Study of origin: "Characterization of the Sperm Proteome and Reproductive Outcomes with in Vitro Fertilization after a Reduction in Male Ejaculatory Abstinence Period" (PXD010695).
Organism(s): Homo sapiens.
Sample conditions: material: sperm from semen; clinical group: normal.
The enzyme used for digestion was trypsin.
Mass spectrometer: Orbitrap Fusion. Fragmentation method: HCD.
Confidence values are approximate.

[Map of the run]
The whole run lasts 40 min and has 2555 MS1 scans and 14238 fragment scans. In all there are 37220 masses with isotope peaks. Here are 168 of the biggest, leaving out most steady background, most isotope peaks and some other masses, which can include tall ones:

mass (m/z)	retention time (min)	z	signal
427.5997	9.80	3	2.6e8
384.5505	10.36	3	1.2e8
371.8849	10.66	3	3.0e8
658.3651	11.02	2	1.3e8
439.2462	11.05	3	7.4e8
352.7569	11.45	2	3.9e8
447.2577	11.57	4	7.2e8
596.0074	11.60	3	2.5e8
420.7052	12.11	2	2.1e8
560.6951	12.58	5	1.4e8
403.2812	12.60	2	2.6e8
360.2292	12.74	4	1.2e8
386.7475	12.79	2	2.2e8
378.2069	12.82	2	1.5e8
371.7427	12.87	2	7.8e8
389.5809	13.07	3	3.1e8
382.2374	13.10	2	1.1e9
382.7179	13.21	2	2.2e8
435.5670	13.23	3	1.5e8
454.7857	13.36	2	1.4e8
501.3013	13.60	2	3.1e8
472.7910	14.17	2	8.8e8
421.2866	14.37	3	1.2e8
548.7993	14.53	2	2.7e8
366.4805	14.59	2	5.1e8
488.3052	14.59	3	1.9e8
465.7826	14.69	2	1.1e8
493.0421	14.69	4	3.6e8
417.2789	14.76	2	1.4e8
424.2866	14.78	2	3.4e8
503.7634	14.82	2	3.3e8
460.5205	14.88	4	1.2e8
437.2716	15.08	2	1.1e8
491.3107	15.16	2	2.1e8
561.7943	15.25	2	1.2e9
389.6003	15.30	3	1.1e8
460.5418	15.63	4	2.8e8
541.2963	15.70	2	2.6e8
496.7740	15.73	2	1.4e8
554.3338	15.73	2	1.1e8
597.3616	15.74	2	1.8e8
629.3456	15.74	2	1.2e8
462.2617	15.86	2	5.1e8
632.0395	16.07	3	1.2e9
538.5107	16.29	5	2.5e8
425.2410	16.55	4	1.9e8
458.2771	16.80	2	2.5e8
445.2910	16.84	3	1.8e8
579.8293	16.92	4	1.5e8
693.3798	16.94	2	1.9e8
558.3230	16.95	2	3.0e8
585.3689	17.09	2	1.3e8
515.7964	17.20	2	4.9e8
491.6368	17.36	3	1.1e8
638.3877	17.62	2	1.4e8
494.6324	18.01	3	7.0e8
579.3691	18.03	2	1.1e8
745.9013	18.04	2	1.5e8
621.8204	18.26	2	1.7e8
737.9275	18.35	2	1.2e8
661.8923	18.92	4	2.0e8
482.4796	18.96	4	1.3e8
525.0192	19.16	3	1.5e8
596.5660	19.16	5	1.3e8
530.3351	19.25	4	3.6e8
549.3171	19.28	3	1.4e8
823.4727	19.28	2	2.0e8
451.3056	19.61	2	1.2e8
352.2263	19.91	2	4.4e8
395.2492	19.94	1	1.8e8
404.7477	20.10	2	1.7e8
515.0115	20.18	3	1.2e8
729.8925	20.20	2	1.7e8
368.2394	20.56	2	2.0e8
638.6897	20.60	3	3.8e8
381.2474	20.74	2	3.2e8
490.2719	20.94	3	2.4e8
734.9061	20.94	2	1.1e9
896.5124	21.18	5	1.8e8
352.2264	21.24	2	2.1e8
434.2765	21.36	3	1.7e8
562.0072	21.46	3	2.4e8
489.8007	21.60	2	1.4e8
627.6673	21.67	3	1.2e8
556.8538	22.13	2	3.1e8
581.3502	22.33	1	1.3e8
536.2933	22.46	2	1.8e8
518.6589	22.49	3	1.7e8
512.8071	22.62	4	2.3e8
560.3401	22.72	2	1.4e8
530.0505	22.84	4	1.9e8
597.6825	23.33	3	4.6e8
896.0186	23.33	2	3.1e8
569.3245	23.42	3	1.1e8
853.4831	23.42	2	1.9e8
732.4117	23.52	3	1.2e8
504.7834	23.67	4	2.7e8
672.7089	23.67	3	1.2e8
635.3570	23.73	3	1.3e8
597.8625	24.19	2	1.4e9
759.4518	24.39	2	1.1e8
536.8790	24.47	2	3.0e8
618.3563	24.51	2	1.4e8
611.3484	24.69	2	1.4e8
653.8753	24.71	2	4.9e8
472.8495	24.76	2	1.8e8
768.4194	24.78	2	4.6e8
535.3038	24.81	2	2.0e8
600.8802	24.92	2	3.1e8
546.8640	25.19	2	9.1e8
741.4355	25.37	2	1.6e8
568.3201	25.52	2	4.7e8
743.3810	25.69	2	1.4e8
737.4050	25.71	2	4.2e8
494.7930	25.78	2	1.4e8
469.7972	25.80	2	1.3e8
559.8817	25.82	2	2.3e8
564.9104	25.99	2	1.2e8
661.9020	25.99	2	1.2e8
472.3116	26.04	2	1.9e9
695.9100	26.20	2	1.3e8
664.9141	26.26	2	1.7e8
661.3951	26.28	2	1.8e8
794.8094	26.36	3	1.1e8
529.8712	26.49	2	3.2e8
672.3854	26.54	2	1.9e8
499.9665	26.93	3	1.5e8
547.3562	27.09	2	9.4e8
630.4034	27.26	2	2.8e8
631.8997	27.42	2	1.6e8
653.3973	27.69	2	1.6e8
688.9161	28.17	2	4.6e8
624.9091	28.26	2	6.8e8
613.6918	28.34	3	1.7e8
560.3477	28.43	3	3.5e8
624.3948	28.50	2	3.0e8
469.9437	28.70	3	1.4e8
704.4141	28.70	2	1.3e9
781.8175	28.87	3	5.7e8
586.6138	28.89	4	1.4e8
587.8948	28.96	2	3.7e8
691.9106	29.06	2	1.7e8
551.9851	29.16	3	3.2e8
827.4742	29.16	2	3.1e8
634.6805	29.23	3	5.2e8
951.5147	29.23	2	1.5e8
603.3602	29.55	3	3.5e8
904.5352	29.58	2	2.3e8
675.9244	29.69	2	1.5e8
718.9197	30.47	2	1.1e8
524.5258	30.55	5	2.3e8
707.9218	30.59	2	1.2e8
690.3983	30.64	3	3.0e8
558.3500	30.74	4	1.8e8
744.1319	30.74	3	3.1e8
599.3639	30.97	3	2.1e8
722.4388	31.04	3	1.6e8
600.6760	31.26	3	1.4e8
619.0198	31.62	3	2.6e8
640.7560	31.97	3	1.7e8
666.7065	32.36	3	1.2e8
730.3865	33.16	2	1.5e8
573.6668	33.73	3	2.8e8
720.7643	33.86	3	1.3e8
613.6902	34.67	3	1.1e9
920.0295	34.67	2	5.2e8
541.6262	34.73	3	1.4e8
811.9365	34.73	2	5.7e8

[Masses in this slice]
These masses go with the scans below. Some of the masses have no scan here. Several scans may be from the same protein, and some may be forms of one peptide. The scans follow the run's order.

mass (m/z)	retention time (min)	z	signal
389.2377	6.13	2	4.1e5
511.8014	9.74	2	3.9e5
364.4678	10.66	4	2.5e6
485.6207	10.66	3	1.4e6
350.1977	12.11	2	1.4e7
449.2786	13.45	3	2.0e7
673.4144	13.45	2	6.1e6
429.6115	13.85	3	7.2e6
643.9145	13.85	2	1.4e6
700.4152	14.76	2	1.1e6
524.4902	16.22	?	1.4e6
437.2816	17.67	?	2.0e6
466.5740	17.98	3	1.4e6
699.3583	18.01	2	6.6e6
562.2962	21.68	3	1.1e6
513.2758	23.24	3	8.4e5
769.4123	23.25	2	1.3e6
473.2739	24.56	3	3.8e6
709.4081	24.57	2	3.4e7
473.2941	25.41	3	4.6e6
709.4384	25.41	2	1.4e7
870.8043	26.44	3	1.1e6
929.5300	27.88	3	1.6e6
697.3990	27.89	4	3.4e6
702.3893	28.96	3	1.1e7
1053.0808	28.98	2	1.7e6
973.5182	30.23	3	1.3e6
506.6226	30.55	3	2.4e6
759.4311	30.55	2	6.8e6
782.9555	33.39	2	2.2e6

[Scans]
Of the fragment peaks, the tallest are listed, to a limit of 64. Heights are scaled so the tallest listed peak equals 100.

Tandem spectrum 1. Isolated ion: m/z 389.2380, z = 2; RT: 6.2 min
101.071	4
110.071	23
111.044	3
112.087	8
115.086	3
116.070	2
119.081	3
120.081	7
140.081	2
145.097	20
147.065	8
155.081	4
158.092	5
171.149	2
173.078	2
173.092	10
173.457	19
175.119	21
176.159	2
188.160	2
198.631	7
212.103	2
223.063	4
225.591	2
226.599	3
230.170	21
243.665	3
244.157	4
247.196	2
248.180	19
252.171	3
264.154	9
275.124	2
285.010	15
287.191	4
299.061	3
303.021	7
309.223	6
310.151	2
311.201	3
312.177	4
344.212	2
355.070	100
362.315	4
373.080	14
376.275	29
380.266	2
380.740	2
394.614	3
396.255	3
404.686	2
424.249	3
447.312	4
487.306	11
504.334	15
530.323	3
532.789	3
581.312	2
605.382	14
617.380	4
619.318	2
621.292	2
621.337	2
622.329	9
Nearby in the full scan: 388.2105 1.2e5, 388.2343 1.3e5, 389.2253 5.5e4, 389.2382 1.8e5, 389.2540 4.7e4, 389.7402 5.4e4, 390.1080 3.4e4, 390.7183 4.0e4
First choice: no confident match

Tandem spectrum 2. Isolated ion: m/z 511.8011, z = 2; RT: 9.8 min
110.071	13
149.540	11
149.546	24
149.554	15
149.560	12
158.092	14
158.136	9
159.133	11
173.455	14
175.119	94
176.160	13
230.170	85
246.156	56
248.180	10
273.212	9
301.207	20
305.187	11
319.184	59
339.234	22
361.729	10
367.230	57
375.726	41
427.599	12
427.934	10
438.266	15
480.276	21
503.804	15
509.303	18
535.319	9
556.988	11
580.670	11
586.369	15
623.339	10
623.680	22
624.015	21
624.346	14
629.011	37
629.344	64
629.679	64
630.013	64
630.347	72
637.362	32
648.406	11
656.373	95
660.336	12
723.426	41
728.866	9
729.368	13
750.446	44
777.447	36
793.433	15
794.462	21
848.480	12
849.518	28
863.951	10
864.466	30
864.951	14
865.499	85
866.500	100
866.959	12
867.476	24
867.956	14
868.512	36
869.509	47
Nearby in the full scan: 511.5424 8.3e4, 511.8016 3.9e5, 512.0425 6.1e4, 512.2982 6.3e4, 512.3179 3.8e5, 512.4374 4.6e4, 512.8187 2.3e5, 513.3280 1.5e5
First choice: [+229.1629]-HPALEAR
Confidence in the match: 90%
From: EKC/KEOPS complex subunit TP53RK (TP53RK, Q96S44)
Ion assignments: {"imm H": 110.071, "y_1-17": 158.092, "y_1": 175.119, "tag ion": 230.170, "y_2": 246.156, "a_1": 339.234, "b_1": 367.230, "b_3": 535.319, "b_4": 648.406, "y_6": 656.373, "b_5": 777.447, "b_6": 848.480}

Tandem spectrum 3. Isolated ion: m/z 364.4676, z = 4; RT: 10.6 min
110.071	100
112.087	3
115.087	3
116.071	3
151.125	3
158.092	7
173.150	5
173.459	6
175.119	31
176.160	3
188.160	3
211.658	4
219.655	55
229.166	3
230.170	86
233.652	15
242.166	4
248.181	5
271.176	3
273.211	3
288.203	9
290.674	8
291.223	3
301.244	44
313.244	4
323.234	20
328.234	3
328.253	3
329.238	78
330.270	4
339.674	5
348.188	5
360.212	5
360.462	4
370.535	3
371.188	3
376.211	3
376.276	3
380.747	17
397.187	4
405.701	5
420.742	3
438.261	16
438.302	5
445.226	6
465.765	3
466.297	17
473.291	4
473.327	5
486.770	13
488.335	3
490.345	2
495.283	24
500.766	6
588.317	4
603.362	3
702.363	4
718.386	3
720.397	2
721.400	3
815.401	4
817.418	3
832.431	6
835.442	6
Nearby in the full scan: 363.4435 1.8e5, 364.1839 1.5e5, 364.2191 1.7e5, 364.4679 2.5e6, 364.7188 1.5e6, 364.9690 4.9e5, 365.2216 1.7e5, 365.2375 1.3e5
First choice: [+229.1629]-VHNDDK[+229.1629]LR
Confidence in the match: 99%
From: Glutathione S-transferase C-terminal domain-containing protein (GSTCD, Q8NEC7)
Ion assignments: {"imm H": 110.071, "imm R-17": 112.087, "y_1-17": 158.092, "y_1": 175.119, "tag ion": 230.170, "b_2(2+)": 233.652, "y_2-17": 271.176, "y_2": 288.203, "b_3(2+)": 290.674, "a_1": 301.244, "y_3(2+)": 323.234, "b_1": 329.238, "b_4-17(2+)": 339.674, "b_4(2+)": 348.188, "prec-17(4+)": 360.212, "prec-17(4+) M+1": 360.462, "y_7(3+)": 376.211, "y_4(2+)": 380.747, "b_5-17(2+)": 397.187, "b_5(2+)": 405.701, "y_5(2+)": 438.261, "a_2": 438.302, "b_2": 466.297, "int. DK[+229.1629]": 473.291, "y_6-17(2+)": 486.770, "y_6(2+)": 495.283, "int. DDK[+229.1629]": 588.317, "int. NDDK[+229.1629]": 702.363}

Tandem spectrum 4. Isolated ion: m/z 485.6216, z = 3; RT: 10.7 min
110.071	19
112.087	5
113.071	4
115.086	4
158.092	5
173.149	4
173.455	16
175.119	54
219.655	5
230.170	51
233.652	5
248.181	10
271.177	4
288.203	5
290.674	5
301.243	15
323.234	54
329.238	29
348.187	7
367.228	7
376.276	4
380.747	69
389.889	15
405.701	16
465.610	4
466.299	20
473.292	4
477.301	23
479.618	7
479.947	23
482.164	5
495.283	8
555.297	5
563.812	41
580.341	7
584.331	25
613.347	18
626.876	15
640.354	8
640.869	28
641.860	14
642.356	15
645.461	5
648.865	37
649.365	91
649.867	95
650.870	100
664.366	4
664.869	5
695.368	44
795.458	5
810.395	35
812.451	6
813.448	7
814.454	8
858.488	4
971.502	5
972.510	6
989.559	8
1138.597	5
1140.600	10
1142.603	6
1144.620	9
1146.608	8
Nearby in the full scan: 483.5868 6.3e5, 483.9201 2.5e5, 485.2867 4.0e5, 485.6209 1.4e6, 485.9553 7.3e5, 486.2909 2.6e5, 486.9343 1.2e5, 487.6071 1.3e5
The same neutral mass as scan 3, at another charge and at about the same time. Recurring here: that scan's b_3(2+), b_4(2+), b_5(2+), y_1, y_2, y_3(2+), y_4(2+) and y_6(2+).
First choice: [+229.1629]-VHNDDK[+229.1629]LR
Confidence in the match: 99%
From: Glutathione S-transferase C-terminal domain-containing protein (GSTCD, Q8NEC7)
Ion assignments: {"imm H": 110.071, "imm R-17": 112.087, "y_1-17": 158.092, "y_1": 175.119, "tag ion": 230.170, "b_2(2+)": 233.652, "y_2-17": 271.177, "y_2": 288.203, "b_3(2+)": 290.674, "a_1": 301.243, "y_3(2+)": 323.234, "b_1": 329.238, "b_4(2+)": 348.187, "y_4(2+)": 380.747, "b_5(2+)": 405.701, "b_2": 466.299, "int. DK[+229.1629]": 473.292, "prec-18(3+)": 479.618, "prec-17(3+)": 479.947, "int. HNDD": 482.164, "y_6(2+)": 495.283, "y_7-17(2+)": 555.297, "y_7(2+)": 563.812, "b_3": 580.341, "b_6(2+)": 584.331, "b_7(2+)": 640.869, "y_3": 645.461, "b_4": 695.368, "b_5": 810.395, "y_5-17": 858.488, "y_6": 989.559}

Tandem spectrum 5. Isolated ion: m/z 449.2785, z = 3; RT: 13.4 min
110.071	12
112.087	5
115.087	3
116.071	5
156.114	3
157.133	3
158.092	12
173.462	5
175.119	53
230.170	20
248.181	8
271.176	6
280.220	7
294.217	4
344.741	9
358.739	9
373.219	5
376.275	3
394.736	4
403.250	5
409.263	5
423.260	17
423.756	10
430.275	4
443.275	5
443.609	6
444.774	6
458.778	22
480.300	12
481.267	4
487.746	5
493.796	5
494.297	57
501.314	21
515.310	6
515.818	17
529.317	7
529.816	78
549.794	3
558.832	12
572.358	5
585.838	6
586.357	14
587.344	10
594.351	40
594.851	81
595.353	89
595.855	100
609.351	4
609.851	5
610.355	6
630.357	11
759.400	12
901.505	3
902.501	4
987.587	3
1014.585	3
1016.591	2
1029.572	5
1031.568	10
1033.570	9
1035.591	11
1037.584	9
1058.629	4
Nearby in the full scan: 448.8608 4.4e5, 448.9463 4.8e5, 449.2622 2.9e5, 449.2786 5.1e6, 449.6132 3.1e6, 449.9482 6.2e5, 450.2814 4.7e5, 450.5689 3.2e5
First choice: [+229.1629]-K[+229.1629]EEAAALR
Confidence in the match: 99%
From: Outer dynein arm-docking complex subunit 2 (ODAD2, Q5T2S8)
Ion assignments: {"imm R-17": 112.087, "y_1-17": 158.092, "y_1": 175.119, "tag ion": 230.170, "y_2-17": 271.176, "b_1(2+)": 294.217, "b_2(2+)": 358.739, "b_3(2+)": 423.260, "y_4": 430.275, "prec-18(3+)": 443.275, "prec-18(3+) M+1": 443.609, "b_4(2+)": 458.778, "b_5(2+)": 494.297, "y_5": 501.314, "b_6(2+)": 529.816, "b_7(2+)": 586.357, "y_6": 630.357, "y_7": 759.400, "b_5": 987.587, "b_6": 1058.629}

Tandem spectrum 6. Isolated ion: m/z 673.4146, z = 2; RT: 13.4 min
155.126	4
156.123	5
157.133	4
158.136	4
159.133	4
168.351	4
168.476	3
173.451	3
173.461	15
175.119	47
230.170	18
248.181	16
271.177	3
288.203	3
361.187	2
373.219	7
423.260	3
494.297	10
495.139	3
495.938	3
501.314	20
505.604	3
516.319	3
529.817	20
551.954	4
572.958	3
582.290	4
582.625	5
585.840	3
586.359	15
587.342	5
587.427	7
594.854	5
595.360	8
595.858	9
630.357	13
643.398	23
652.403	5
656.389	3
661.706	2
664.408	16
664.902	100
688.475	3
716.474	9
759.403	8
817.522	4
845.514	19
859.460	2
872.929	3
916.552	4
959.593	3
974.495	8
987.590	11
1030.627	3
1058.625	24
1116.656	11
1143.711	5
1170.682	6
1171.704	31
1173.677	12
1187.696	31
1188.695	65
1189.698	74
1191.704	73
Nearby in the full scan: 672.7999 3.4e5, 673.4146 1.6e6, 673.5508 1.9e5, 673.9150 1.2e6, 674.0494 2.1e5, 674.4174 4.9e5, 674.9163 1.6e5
The same neutral mass as scan 5, at another charge and at about the same time. Shared peaks include scan 5's b_5(2+), b_6, b_6(2+), b_7(2+), y_1, y_5, y_6 and y_7.
First choice: [+229.1629]-K[+229.1629]EEAAALR
Confidence in the match: 99%
From: Outer dynein arm-docking complex subunit 2 (ODAD2, Q5T2S8)
Ion assignments: {"y_1": 175.119, "tag ion": 230.170, "y_2-17": 271.177, "y_2": 288.203, "b_5(2+)": 494.297, "y_5": 501.314, "b_6(2+)": 529.817, "b_7(2+)": 586.359, "b_1": 587.427, "y_6": 630.357, "prec-18(2+)": 664.408, "prec-17(2+)": 664.902, "a_2": 688.475, "b_2": 716.474, "y_7": 759.403, "a_3": 817.522, "b_3": 845.514, "b_4": 916.552, "a_5": 959.593, "b_5": 987.590, "a_6": 1030.627, "b_6": 1058.625, "a_7": 1143.711, "b_7": 1171.704}

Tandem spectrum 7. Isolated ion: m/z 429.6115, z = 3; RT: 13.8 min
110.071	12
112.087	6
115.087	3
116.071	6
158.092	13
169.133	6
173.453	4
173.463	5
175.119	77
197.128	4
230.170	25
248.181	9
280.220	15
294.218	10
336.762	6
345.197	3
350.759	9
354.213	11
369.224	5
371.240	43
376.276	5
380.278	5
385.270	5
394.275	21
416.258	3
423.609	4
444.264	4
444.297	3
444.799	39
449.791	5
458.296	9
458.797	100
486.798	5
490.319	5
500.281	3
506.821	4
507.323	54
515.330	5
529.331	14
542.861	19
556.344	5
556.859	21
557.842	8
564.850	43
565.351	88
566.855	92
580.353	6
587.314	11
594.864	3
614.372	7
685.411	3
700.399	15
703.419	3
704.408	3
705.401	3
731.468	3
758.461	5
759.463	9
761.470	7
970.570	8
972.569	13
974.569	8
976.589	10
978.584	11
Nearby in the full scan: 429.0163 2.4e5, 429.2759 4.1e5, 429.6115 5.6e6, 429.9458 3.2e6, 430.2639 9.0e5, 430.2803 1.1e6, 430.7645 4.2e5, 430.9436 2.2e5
First choice: [+229.1629]-K[+229.1629]LSEPVR
Confidence in the match: 99%
From: Glutathione S-transferase C-terminal domain-containing protein (GSTCD, Q8NEC7)
Ion assignments: {"imm R-17": 112.087, "y_1-17": 158.092, "int. PV-28": 169.133, "y_1": 175.119, "int. PV": 197.128, "tag ion": 230.170, "b_1(2+)": 294.218, "b_2(2+)": 350.759, "y_3-17": 354.213, "y_3": 371.240, "b_3-18(2+)": 385.270, "b_3(2+)": 394.275, "prec-18(3+)": 423.609, "b_4-18(2+)": 449.791, "b_4(2+)": 458.797, "y_4": 500.281, "b_5(2+)": 507.323, "b_6(2+)": 556.859, "y_5": 587.314, "y_6": 700.399}

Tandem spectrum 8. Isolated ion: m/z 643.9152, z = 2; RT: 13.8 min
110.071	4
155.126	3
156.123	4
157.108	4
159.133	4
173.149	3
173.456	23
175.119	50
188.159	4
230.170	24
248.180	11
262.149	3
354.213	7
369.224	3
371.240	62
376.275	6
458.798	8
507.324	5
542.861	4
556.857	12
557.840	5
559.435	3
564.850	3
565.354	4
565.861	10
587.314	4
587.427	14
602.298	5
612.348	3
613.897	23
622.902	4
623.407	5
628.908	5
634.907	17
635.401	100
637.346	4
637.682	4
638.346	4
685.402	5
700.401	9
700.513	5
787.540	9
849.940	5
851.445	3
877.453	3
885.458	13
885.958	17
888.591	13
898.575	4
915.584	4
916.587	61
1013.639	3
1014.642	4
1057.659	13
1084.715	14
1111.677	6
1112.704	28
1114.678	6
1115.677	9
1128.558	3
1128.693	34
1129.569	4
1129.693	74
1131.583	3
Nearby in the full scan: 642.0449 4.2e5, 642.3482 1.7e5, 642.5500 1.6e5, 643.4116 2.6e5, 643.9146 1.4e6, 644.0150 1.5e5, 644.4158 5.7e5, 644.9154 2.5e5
Same neutral mass as scan 7, in a different charge state and at about the same time. Shared peaks include scan 7's b_4(2+), b_5(2+), b_6(2+), y_1, y_3, y_5 and y_6.
First choice: [+229.1629]-K[+229.1629]LSEPVR
Confidence in the match: 99%
From: Glutathione S-transferase C-terminal domain-containing protein (GSTCD, Q8NEC7)
Ion assignments: {"y_1-18": 157.108, "y_1": 175.119, "tag ion": 230.170, "y_3-17": 354.213, "y_3": 371.240, "b_4(2+)": 458.798, "b_5(2+)": 507.324, "b_6(2+)": 556.857, "a_1": 559.435, "y_5": 587.314, "b_1": 587.427, "prec-18(2+)": 634.907, "prec-17(2+)": 635.401, "y_6": 700.401, "b_2": 700.513, "b_3": 787.540, "a_4": 888.591, "b_4-18": 898.575, "b_4": 916.587, "b_5": 1013.639, "b_5 M+1": 1014.642, "a_6": 1084.715, "b_6": 1112.704}

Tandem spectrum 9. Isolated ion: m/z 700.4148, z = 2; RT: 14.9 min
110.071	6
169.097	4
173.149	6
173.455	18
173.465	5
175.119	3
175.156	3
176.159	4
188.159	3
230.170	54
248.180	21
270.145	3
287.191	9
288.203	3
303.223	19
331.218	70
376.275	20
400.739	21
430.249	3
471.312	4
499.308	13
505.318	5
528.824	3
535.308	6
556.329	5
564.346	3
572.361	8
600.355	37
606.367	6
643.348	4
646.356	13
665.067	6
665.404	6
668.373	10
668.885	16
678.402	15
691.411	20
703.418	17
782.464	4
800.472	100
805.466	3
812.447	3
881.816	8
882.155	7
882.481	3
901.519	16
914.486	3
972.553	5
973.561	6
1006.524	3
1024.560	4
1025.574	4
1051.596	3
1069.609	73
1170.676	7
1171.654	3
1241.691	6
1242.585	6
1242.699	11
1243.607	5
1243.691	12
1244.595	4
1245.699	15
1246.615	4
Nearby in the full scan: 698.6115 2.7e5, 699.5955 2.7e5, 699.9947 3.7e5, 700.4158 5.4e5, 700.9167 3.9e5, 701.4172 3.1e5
First choice: [+229.1629]-TPATPPTEK[+229.1629]
Confidence in the match: 99%
From: Cilia- and flagella-associated protein 251 (CFAP251, Q8TBY9)
Ion assignments: {"int. PA": 169.097, "tag ion": 230.170, "int. PAT": 270.145, "a_1": 303.223, "b_1": 331.218, "y_1": 376.275, "y_5(2+)": 400.739, "a_3": 471.312, "b_3": 499.308, "y_2": 505.318, "y_8(2+)": 535.308, "a_4": 572.361, "b_4": 600.355, "y_3": 606.367, "prec-18(2+)": 691.411, "y_4": 703.418, "y_5-18": 782.464, "y_5": 800.472, "y_6": 901.519, "y_7": 972.553, "b_8": 1024.560, "y_8-18": 1051.596, "y_8": 1069.609}

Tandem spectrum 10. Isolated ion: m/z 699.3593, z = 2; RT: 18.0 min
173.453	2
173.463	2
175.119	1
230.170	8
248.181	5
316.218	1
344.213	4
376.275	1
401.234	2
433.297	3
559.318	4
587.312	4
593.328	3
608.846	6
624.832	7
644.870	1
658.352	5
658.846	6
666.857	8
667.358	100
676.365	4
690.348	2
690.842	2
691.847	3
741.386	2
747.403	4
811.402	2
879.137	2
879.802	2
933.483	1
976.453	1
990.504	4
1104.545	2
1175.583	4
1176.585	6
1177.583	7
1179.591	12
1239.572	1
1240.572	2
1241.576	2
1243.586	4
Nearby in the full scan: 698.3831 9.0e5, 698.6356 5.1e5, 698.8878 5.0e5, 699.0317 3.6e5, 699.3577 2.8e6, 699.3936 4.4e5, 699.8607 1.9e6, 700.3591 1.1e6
First choice: [+229.1629]-NGWAM[+15.9949]C[+57.0215]GK[+229.1629]
Confidence in the match: 90%
From: Beta-defensin 126 (DEFB126, Q9BYW3)
Ion assignments: {"tag ion": 230.170, "a_1": 316.218, "b_1": 344.213, "y_1": 376.275, "b_2": 401.234, "y_2": 433.297, "a_3": 559.318, "b_3": 587.312, "y_3": 593.328, "b_4": 658.352, "prec-64(2+)": 667.358, "y_4-64": 676.365, "prec-18(2+)": 690.348, "prec-17(2+)": 690.842, "b_5-64": 741.386, "y_5-64": 747.403, "y_5": 811.402, "y_6-64": 933.483, "y_7-64": 990.504}

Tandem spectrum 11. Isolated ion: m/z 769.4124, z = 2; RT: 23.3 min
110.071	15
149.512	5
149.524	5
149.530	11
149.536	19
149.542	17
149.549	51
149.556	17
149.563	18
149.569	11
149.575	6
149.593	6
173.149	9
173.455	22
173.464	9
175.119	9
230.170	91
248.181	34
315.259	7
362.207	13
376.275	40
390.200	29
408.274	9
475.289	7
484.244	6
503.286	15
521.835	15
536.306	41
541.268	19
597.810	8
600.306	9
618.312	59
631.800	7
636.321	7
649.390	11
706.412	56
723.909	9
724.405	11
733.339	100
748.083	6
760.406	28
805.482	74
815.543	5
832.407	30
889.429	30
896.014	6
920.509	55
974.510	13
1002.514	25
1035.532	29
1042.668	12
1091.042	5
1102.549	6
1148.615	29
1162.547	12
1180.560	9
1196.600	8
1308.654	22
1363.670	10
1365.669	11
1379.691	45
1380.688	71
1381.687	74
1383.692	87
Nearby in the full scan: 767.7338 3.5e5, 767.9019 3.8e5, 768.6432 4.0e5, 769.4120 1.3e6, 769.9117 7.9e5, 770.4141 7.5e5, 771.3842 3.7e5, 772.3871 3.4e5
First choice: [+229.1629]-C[+57.0215]LN[+0.9840]DVGIC[+57.0215]K[+229.1629]
Confidence in the match: 99%
From: Beta-defensin 126 (DEFB126, Q9BYW3)
Ion assignments: {"tag ion": 230.170, "a_1": 362.207, "y_1": 376.275, "b_1": 390.200, "a_2": 475.289, "b_2": 503.286, "y_2": 536.306, "b_3-18": 600.306, "b_3": 618.312, "y_3": 649.390, "y_4": 706.412, "b_4": 733.339, "prec-18(2+)": 760.406, "y_5": 805.482, "b_5": 832.407, "b_6": 889.429, "y_6": 920.509, "b_7": 1002.514, "y_7": 1035.532, "y_8": 1148.615, "b_8": 1162.547}

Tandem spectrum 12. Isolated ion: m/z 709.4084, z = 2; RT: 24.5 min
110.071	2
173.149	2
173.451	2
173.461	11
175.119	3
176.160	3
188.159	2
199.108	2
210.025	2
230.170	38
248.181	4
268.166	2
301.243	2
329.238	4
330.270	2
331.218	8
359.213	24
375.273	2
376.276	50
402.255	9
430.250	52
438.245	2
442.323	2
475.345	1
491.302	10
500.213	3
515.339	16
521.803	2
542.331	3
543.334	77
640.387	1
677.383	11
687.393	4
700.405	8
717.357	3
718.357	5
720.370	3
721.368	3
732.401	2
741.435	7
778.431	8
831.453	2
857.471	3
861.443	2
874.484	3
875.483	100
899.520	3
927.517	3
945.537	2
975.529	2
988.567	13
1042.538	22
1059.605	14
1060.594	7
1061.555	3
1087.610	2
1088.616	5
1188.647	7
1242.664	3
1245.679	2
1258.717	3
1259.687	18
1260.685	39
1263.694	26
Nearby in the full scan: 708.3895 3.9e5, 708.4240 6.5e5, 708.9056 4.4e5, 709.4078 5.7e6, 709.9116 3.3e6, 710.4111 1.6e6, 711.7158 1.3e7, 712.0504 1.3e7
First choice: [+229.1629]-EALPTWDK[+229.1629]
Confidence in the match: 99%
From: COP9 signalosome complex subunit 4 (COPS4, Q9BT78)
Ion assignments: {"int. PT": 199.108, "tag ion": 230.170, "a_1": 331.218, "b_1": 359.213, "y_1": 376.276, "a_2": 402.255, "b_2": 430.250, "y_5(2+)": 438.245, "y_2": 491.302, "int. PTWD": 500.213, "a_3": 515.339, "b_3": 543.334, "b_4": 640.387, "y_3": 677.383, "prec-18(2+)": 700.405, "b_5": 741.435, "y_4": 778.431, "y_5-18": 857.471, "y_5": 875.483, "a_6": 899.520, "b_6": 927.517, "y_6": 988.567, "b_7": 1042.538, "y_7": 1059.605}

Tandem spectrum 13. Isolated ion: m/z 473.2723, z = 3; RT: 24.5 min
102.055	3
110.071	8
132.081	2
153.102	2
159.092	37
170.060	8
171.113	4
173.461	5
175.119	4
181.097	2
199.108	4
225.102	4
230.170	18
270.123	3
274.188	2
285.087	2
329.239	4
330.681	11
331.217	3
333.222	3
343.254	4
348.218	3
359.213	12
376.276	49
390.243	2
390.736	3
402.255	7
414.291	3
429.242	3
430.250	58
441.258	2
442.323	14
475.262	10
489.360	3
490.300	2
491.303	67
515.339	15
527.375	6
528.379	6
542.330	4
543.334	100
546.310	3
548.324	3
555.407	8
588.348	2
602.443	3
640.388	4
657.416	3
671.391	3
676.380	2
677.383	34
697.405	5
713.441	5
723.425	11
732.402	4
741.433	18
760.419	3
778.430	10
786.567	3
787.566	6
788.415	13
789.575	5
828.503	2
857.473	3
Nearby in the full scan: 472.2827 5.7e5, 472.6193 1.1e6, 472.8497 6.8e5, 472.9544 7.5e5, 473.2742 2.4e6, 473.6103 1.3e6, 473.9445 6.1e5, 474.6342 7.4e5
Same neutral mass as scan 12, in a different charge state and at about the same time. The peaks in common include that scan's b_2, b_3, b_4, b_5, y_1, y_2, y_3 and y_4.
First choice: [+229.1629]-EALPTWDK[+229.1629]
Confidence in the match: 90%
From: COP9 signalosome complex subunit 4 (COPS4, Q9BT78)
Ion assignments: {"imm E": 102.055, "imm W": 159.092, "int. PT-28": 171.113, "int. PT-18": 181.097, "int. PT": 199.108, "tag ion": 230.170, "y_3-17(2+)": 330.681, "a_1": 331.217, "b_1": 359.213, "y_1": 376.276, "a_2": 402.255, "y_5-18(2+)": 429.242, "b_2": 430.250, "y_2": 491.303, "a_3": 515.339, "b_3": 543.334, "b_4": 640.388, "y_3": 677.383, "a_5": 713.441, "b_5-18": 723.425, "b_5": 741.433, "y_4-18": 760.419, "y_4": 778.430, "y_5-18": 857.473}

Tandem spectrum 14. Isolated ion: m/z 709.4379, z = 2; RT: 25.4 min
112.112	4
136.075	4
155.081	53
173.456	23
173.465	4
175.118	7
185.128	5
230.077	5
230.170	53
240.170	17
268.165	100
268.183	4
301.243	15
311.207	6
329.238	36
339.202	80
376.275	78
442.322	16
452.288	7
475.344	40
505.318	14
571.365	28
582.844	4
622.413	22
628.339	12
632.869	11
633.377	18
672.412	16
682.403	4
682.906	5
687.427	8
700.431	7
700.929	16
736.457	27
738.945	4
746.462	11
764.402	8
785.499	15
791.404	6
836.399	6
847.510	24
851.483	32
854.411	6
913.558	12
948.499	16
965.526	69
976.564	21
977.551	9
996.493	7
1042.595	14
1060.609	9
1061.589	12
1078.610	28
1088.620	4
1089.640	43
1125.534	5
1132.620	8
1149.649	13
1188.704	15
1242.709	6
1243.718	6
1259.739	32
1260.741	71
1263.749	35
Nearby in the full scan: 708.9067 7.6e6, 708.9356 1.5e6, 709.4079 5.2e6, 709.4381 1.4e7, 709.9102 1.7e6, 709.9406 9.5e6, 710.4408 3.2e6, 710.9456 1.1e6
First choice: [+229.1629]-VLETLQEK[+229.1629]
Confidence in the match: 99%
From: Glutamate--cysteine ligase catalytic subunit (GCLC, P48506)
Ion assignments: {"tag ion": 230.170, "a_1": 301.243, "b_1": 329.238, "y_1": 376.275, "b_2": 442.322, "y_2": 505.318, "b_3": 571.365, "y_3": 633.377, "b_4": 672.412, "prec-18(2+)": 700.431, "prec-17(2+)": 700.929, "y_4": 746.462, "b_5": 785.499, "y_5": 847.510, "b_6": 913.558, "b_7": 1042.595, "y_7": 1089.640}

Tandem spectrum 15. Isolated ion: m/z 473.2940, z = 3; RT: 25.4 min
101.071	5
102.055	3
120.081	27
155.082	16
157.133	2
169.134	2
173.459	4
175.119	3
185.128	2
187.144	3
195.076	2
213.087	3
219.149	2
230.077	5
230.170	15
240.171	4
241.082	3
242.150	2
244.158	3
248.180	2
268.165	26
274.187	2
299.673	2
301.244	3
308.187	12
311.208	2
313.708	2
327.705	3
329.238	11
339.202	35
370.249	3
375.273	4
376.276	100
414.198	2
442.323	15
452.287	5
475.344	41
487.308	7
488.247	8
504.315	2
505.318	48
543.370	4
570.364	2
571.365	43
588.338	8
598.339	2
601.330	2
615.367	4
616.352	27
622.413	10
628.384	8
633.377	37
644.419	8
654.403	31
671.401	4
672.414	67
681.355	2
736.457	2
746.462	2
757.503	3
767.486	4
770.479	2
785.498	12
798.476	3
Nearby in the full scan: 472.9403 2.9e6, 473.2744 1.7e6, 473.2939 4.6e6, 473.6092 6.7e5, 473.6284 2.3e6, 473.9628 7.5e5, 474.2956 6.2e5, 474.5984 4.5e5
The same neutral mass as scan 14, at another charge and at about the same time. The peaks in common include scan 14's b_2, b_3, b_4, b_5, y_1, y_2, y_3 and y_4.
First choice: [+229.1629]-VLETLQEK[+229.1629]
Confidence in the match: 99%
From: Glutamate--cysteine ligase catalytic subunit (GCLC, P48506)
Ion assignments: {"imm Q": 101.071, "imm E": 102.055, "tag ion": 230.170, "int. LQ": 242.150, "y_2-18(2+)": 244.158, "a_1": 301.244, "y_3-18(2+)": 308.187, "b_1": 329.238, "y_1": 376.276, "b_2": 442.323, "y_2-18": 487.308, "y_2": 505.318, "a_3": 543.370, "b_3": 571.365, "y_3-18": 615.367, "y_3-17": 616.352, "y_3": 633.377, "a_4": 644.419, "b_4-18": 654.403, "b_4": 672.414, "y_4": 746.462, "a_5": 757.503, "b_5-18": 767.486, "b_5": 785.498}

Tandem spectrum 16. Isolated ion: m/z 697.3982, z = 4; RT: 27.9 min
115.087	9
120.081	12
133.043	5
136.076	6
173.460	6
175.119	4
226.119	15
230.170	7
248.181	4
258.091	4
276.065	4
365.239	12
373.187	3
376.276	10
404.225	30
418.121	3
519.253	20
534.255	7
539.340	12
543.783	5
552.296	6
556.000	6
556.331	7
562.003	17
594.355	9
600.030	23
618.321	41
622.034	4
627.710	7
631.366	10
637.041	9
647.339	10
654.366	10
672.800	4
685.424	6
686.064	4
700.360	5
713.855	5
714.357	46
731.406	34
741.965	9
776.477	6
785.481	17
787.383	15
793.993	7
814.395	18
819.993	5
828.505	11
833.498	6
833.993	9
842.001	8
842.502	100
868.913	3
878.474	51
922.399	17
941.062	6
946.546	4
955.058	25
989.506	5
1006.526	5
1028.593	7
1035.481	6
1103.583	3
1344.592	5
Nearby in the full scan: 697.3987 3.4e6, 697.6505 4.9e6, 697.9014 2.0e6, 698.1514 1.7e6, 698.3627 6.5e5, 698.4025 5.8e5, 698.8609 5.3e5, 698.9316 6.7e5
First choice: [+229.1629]-WK[+229.1629]RPTELLSNPQFIVDGATR
Confidence in the match: 99%
From: Calpain-1 catalytic subunit (CAPN1, P07384)
Ion assignments: {"imm F": 120.081, "y_1": 175.119, "int. PQ": 226.119, "tag ion": 230.170, "int. PQF": 373.187, "y_4": 404.225, "y_5": 519.253, "y_10-17(2+)": 543.783, "y_10(2+)": 552.296, "b_10(3+)": 562.003, "b_11(3+)": 594.355, "y_6": 618.321, "b_12(3+)": 637.041, "b_7(2+)": 685.424, "b_13(3+)": 686.064, "y_7": 731.406, "b_8(2+)": 741.965, "b_9-18(2+)": 776.477, "b_9(2+)": 785.481, "b_10-18(2+)": 833.498, "b_10-17(2+)": 833.993, "b_10(2+)": 842.502, "y_8": 878.474, "b_12-17(2+)": 946.546, "b_12(2+)": 955.058, "y_9-17": 989.506, "y_9": 1006.526, "b_13(2+)": 1028.593, "y_10": 1103.583}

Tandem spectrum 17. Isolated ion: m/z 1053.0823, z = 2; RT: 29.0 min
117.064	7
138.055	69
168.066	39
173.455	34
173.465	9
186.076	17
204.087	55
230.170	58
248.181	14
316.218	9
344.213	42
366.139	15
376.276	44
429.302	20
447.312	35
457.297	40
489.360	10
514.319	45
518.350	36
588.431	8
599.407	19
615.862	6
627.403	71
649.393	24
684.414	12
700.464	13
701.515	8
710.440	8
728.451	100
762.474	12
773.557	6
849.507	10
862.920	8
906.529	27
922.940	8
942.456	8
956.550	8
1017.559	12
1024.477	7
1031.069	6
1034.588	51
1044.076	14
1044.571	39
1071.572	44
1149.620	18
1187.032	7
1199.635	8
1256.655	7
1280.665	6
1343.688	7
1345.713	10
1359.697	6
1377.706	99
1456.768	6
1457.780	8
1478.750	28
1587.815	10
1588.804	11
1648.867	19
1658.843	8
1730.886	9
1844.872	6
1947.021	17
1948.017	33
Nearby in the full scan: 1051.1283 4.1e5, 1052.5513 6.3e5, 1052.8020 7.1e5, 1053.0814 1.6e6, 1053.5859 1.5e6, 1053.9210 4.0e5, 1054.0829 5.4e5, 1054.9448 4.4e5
First choice: [+229.1629]-NLGLTPMDQGSLMAAK[+229.1629]
Confidence in the match: 99%
From: Metalloreductase STEAP4 (STEAP4, Q687X5)
Ion assignments: {"tag ion": 230.170, "a_1": 316.218, "b_1": 344.213, "y_1": 376.276, "a_2": 429.302, "y_2": 447.312, "b_2": 457.297, "b_3": 514.319, "y_3": 518.350, "a_4": 599.407, "b_4": 627.403, "y_4": 649.393, "b_5-18": 710.440, "b_5": 728.451, "y_5": 762.474, "y_6": 849.507, "y_7": 906.529, "b_7": 956.550, "y_8-17": 1017.559, "y_8": 1034.588, "prec-18(2+)": 1044.076, "prec-17(2+)": 1044.571, "b_8": 1071.572, "y_9": 1149.620, "b_9": 1199.635, "b_10": 1256.655, "y_10": 1280.665, "b_11": 1343.688, "y_11-18": 1359.697, "y_11": 1377.706, "b_12": 1456.768, "b_12 M+1": 1457.780, "y_12": 1478.750, "b_13": 1587.815, "y_14": 1648.867, "b_14": 1658.843}

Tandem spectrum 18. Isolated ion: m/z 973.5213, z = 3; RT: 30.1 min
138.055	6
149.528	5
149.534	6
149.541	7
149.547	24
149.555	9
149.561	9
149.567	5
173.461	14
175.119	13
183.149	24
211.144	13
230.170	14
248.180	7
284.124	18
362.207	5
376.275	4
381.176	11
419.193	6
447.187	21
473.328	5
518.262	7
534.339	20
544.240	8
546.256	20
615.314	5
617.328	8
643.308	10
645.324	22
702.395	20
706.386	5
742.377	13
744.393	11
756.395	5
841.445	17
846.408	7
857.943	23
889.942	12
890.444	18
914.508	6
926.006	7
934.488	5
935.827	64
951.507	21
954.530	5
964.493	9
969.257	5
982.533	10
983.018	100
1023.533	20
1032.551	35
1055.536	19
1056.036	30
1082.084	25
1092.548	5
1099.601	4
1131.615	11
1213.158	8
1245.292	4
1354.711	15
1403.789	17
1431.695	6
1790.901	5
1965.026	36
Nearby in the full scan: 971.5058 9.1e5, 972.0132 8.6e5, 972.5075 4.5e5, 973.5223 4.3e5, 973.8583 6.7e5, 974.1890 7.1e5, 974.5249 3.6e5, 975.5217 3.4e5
First choice: LPPGEYVVVPSTFEPNK[+229.1629]EGDFVLR
Confidence in the match: 90%
From: Calpain-1 catalytic subunit (CAPN1, P07384)
Ion assignments: {"y_1": 175.119, "a_2": 183.149, "b_2": 211.144, "tag ion": 230.170, "int. PGE": 284.124, "int. YVV": 362.207, "int. PPGE": 381.176, "int. GDFV": 419.193, "int. PGEY": 447.187, "y_4": 534.339, "int. PPGEY": 544.240, "int. PGEYV": 546.256, "int. PPGEYV": 643.308, "int. PGEYVV": 645.324, "y_10(2+)": 702.395, "y_6": 706.386, "b_7": 756.395, "y_14(2+)": 934.488, "y_23(3+)": 935.827, "b_9": 954.530, "y_15(2+)": 983.018, "y_16(2+)": 1032.551, "y_17(2+)": 1082.084, "y_18(2+)": 1131.615, "y_19(2+)": 1213.158, "y_22(2+)": 1354.711, "y_10": 1403.789, "y_15": 1965.026}

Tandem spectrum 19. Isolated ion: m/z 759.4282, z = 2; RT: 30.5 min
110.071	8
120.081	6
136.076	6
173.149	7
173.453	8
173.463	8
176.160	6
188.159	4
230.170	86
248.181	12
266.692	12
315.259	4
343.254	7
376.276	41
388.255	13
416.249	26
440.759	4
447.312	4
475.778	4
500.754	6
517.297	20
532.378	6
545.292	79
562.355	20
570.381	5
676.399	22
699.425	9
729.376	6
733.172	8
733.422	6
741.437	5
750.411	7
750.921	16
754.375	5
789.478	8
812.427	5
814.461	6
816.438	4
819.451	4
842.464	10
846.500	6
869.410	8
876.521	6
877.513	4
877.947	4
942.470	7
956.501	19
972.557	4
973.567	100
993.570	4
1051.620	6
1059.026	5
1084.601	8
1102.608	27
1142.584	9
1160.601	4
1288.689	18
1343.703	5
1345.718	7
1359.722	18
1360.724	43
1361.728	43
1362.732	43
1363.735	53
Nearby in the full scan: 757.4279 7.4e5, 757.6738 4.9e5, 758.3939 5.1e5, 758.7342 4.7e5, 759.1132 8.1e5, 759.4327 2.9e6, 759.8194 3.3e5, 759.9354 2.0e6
First choice: [+229.1629]-WEPSLNWK[+229.1629]
Confidence in the match: 99%
From: Outer dynein arm-docking complex subunit 2 (ODAD2, Q5T2S8)
Ion assignments: {"tag ion": 230.170, "y_1": 376.276, "a_1": 388.255, "b_1": 416.249, "a_2": 517.297, "b_2": 545.292, "y_2": 562.355, "y_3": 676.399, "b_4": 729.376, "prec-17(2+)": 750.921, "y_4": 789.478, "a_5": 814.461, "b_5": 842.464, "y_5": 876.521, "b_6": 956.501, "y_6": 973.567, "y_7-18": 1084.601, "y_7": 1102.608, "b_7": 1142.584}

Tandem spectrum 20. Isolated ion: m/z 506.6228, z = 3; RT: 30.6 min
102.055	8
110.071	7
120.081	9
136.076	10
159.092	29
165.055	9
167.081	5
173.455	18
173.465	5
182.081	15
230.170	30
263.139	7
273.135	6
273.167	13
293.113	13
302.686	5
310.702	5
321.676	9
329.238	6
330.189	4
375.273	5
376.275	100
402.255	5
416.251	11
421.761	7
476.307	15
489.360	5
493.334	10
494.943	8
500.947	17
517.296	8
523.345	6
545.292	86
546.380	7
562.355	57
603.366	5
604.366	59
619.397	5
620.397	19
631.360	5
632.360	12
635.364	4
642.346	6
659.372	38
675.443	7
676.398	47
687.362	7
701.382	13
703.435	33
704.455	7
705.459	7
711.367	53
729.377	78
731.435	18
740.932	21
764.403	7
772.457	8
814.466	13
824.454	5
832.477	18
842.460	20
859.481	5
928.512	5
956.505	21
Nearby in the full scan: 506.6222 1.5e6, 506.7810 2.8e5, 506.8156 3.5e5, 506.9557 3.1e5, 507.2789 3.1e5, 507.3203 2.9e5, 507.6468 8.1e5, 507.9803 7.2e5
The same neutral mass as scan 19, in a different charge state and at about the same time. Recurring here: scan 19's b_1, b_2, b_4, b_5, b_6, y_1, y_2 and y_3.
First choice: [+229.1629]-WEPSLNWK[+229.1629]
Confidence in the match: 99%
From: Outer dynein arm-docking complex subunit 2 (ODAD2, Q5T2S8)
Ion assignments: {"imm E": 102.055, "imm W": 159.092, "tag ion": 230.170, "y_2-17(2+)": 273.167, "y_3-17(2+)": 330.189, "y_1": 376.275, "b_1": 416.251, "prec-17(3+)": 500.947, "a_2": 517.296, "b_2": 545.292, "y_2": 562.355, "b_3": 642.346, "y_3-17": 659.372, "y_3": 676.398, "a_4": 701.382, "b_4-18": 711.367, "b_4": 729.377, "y_4-17": 772.457, "a_5": 814.466, "b_5-18": 824.454, "b_5": 842.460, "y_5-17": 859.481, "a_6": 928.512, "b_6": 956.505}

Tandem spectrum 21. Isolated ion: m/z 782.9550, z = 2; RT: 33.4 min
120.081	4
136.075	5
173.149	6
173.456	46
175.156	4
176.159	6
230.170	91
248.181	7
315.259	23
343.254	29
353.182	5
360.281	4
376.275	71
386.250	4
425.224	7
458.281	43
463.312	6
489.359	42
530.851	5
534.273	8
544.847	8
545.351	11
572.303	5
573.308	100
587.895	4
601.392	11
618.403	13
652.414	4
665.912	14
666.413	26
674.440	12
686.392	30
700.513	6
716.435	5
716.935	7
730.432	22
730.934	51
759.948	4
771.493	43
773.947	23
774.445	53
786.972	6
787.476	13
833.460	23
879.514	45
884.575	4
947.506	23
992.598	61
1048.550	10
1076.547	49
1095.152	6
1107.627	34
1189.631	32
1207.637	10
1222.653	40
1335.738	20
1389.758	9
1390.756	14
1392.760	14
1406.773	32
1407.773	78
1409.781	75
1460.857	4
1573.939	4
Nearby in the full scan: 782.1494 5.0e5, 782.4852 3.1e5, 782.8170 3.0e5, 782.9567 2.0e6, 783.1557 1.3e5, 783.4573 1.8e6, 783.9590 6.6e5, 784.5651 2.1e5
First choice: [+229.1629]-IDDIFNEIK[+229.1629]
Confidence in the match: 99%
From: Cilia- and flagella-associated protein 251 (CFAP251, Q8TBY9)
Ion assignments: {"imm F": 120.081, "tag ion": 230.170, "a_1": 315.259, "b_1": 343.254, "y_1": 376.275, "b_2": 458.281, "y_2": 489.359, "b_3": 573.308, "y_3": 618.403, "b_4": 686.392, "prec-18(2+)": 773.947, "prec-17(2+)": 774.445, "b_5": 833.460, "y_5": 879.514, "b_6": 947.506, "y_6": 992.598, "a_7": 1048.550, "b_7": 1076.547, "y_7": 1107.627, "b_8": 1189.631, "y_8": 1222.653}

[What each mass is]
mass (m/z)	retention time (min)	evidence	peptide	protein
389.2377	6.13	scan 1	no label	-
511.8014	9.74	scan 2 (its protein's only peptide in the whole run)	[+229.1629]-HPALEAR	TP53RK (rests on one peptide)
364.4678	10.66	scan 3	[+229.1629]-VHNDDK[+229.1629]LR	GSTCD
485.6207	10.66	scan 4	[+229.1629]-VHNDDK[+229.1629]LR	GSTCD
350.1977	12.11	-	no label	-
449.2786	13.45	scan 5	[+229.1629]-K[+229.1629]EEAAALR	ODAD2
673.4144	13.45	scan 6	[+229.1629]-K[+229.1629]EEAAALR	ODAD2
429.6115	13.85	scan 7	[+229.1629]-K[+229.1629]LSEPVR	GSTCD
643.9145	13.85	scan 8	[+229.1629]-K[+229.1629]LSEPVR	GSTCD
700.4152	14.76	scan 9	[+229.1629]-TPATPPTEK[+229.1629]	CFAP251
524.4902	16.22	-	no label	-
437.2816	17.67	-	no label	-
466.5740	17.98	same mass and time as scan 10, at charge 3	[+229.1629]-NGWAM[+15.9949]C[+57.0215]GK[+229.1629]	DEFB126
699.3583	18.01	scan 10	[+229.1629]-NGWAM[+15.9949]C[+57.0215]GK[+229.1629]	DEFB126
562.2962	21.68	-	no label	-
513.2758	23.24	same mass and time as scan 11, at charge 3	[+229.1629]-C[+57.0215]LN[+0.9840]DVGIC[+57.0215]K[+229.1629]	DEFB126
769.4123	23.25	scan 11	[+229.1629]-C[+57.0215]LN[+0.9840]DVGIC[+57.0215]K[+229.1629]	DEFB126
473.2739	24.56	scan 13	[+229.1629]-EALPTWDK[+229.1629]	COPS4
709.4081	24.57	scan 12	[+229.1629]-EALPTWDK[+229.1629]	COPS4
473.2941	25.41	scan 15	[+229.1629]-VLETLQEK[+229.1629]	GCLC
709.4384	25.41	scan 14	[+229.1629]-VLETLQEK[+229.1629]	GCLC
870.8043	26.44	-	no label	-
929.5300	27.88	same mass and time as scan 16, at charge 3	[+229.1629]-WK[+229.1629]RPTELLSNPQFIVDGATR	CAPN1
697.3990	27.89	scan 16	[+229.1629]-WK[+229.1629]RPTELLSNPQFIVDGATR	CAPN1
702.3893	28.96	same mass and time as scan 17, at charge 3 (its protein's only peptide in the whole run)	[+229.1629]-NLGLTPMDQGSLMAAK[+229.1629]	STEAP4 (rests on one peptide)
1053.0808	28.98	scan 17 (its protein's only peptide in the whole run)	[+229.1629]-NLGLTPMDQGSLMAAK[+229.1629]	STEAP4 (rests on one peptide)
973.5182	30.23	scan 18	LPPGEYVVVPSTFEPNK[+229.1629]EGDFVLR	CAPN1
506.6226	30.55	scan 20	[+229.1629]-WEPSLNWK[+229.1629]	ODAD2
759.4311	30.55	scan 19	[+229.1629]-WEPSLNWK[+229.1629]	ODAD2
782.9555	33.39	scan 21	[+229.1629]-IDDIFNEIK[+229.1629]	CFAP251

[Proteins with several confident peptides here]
- Scans 3, 4, 7 and 8: 2 peptides of Glutathione S-transferase C-terminal domain-containing protein (GSTCD, Q8NEC7). These scans cover residues 182-196 of its 633 residues.
- Scans 5, 6, 19 and 20: 2 peptides of Outer dynein arm-docking complex subunit 2 (ODAD2, Q5T2S8). These scans cover residues 333-340 and 367-374 of its 1044 residues.
- Scans 9 and 21: 2 peptides of Cilia- and flagella-associated protein 251 (CFAP251, Q8TBY9). These scans cover residues 552-560 and 1003-1011 of its 1149 residues.
- Scans 10 and 11: 2 peptides of Beta-defensin 126 (DEFB126, Q9BYW3). These scans cover residues 27-35 and 47-54 of its 111 residues.
- Scans 16 and 18: 2 peptides of Calpain-1 catalytic subunit (CAPN1, P07384). These scans cover residues 85-104 and 489-512 of its 714 residues.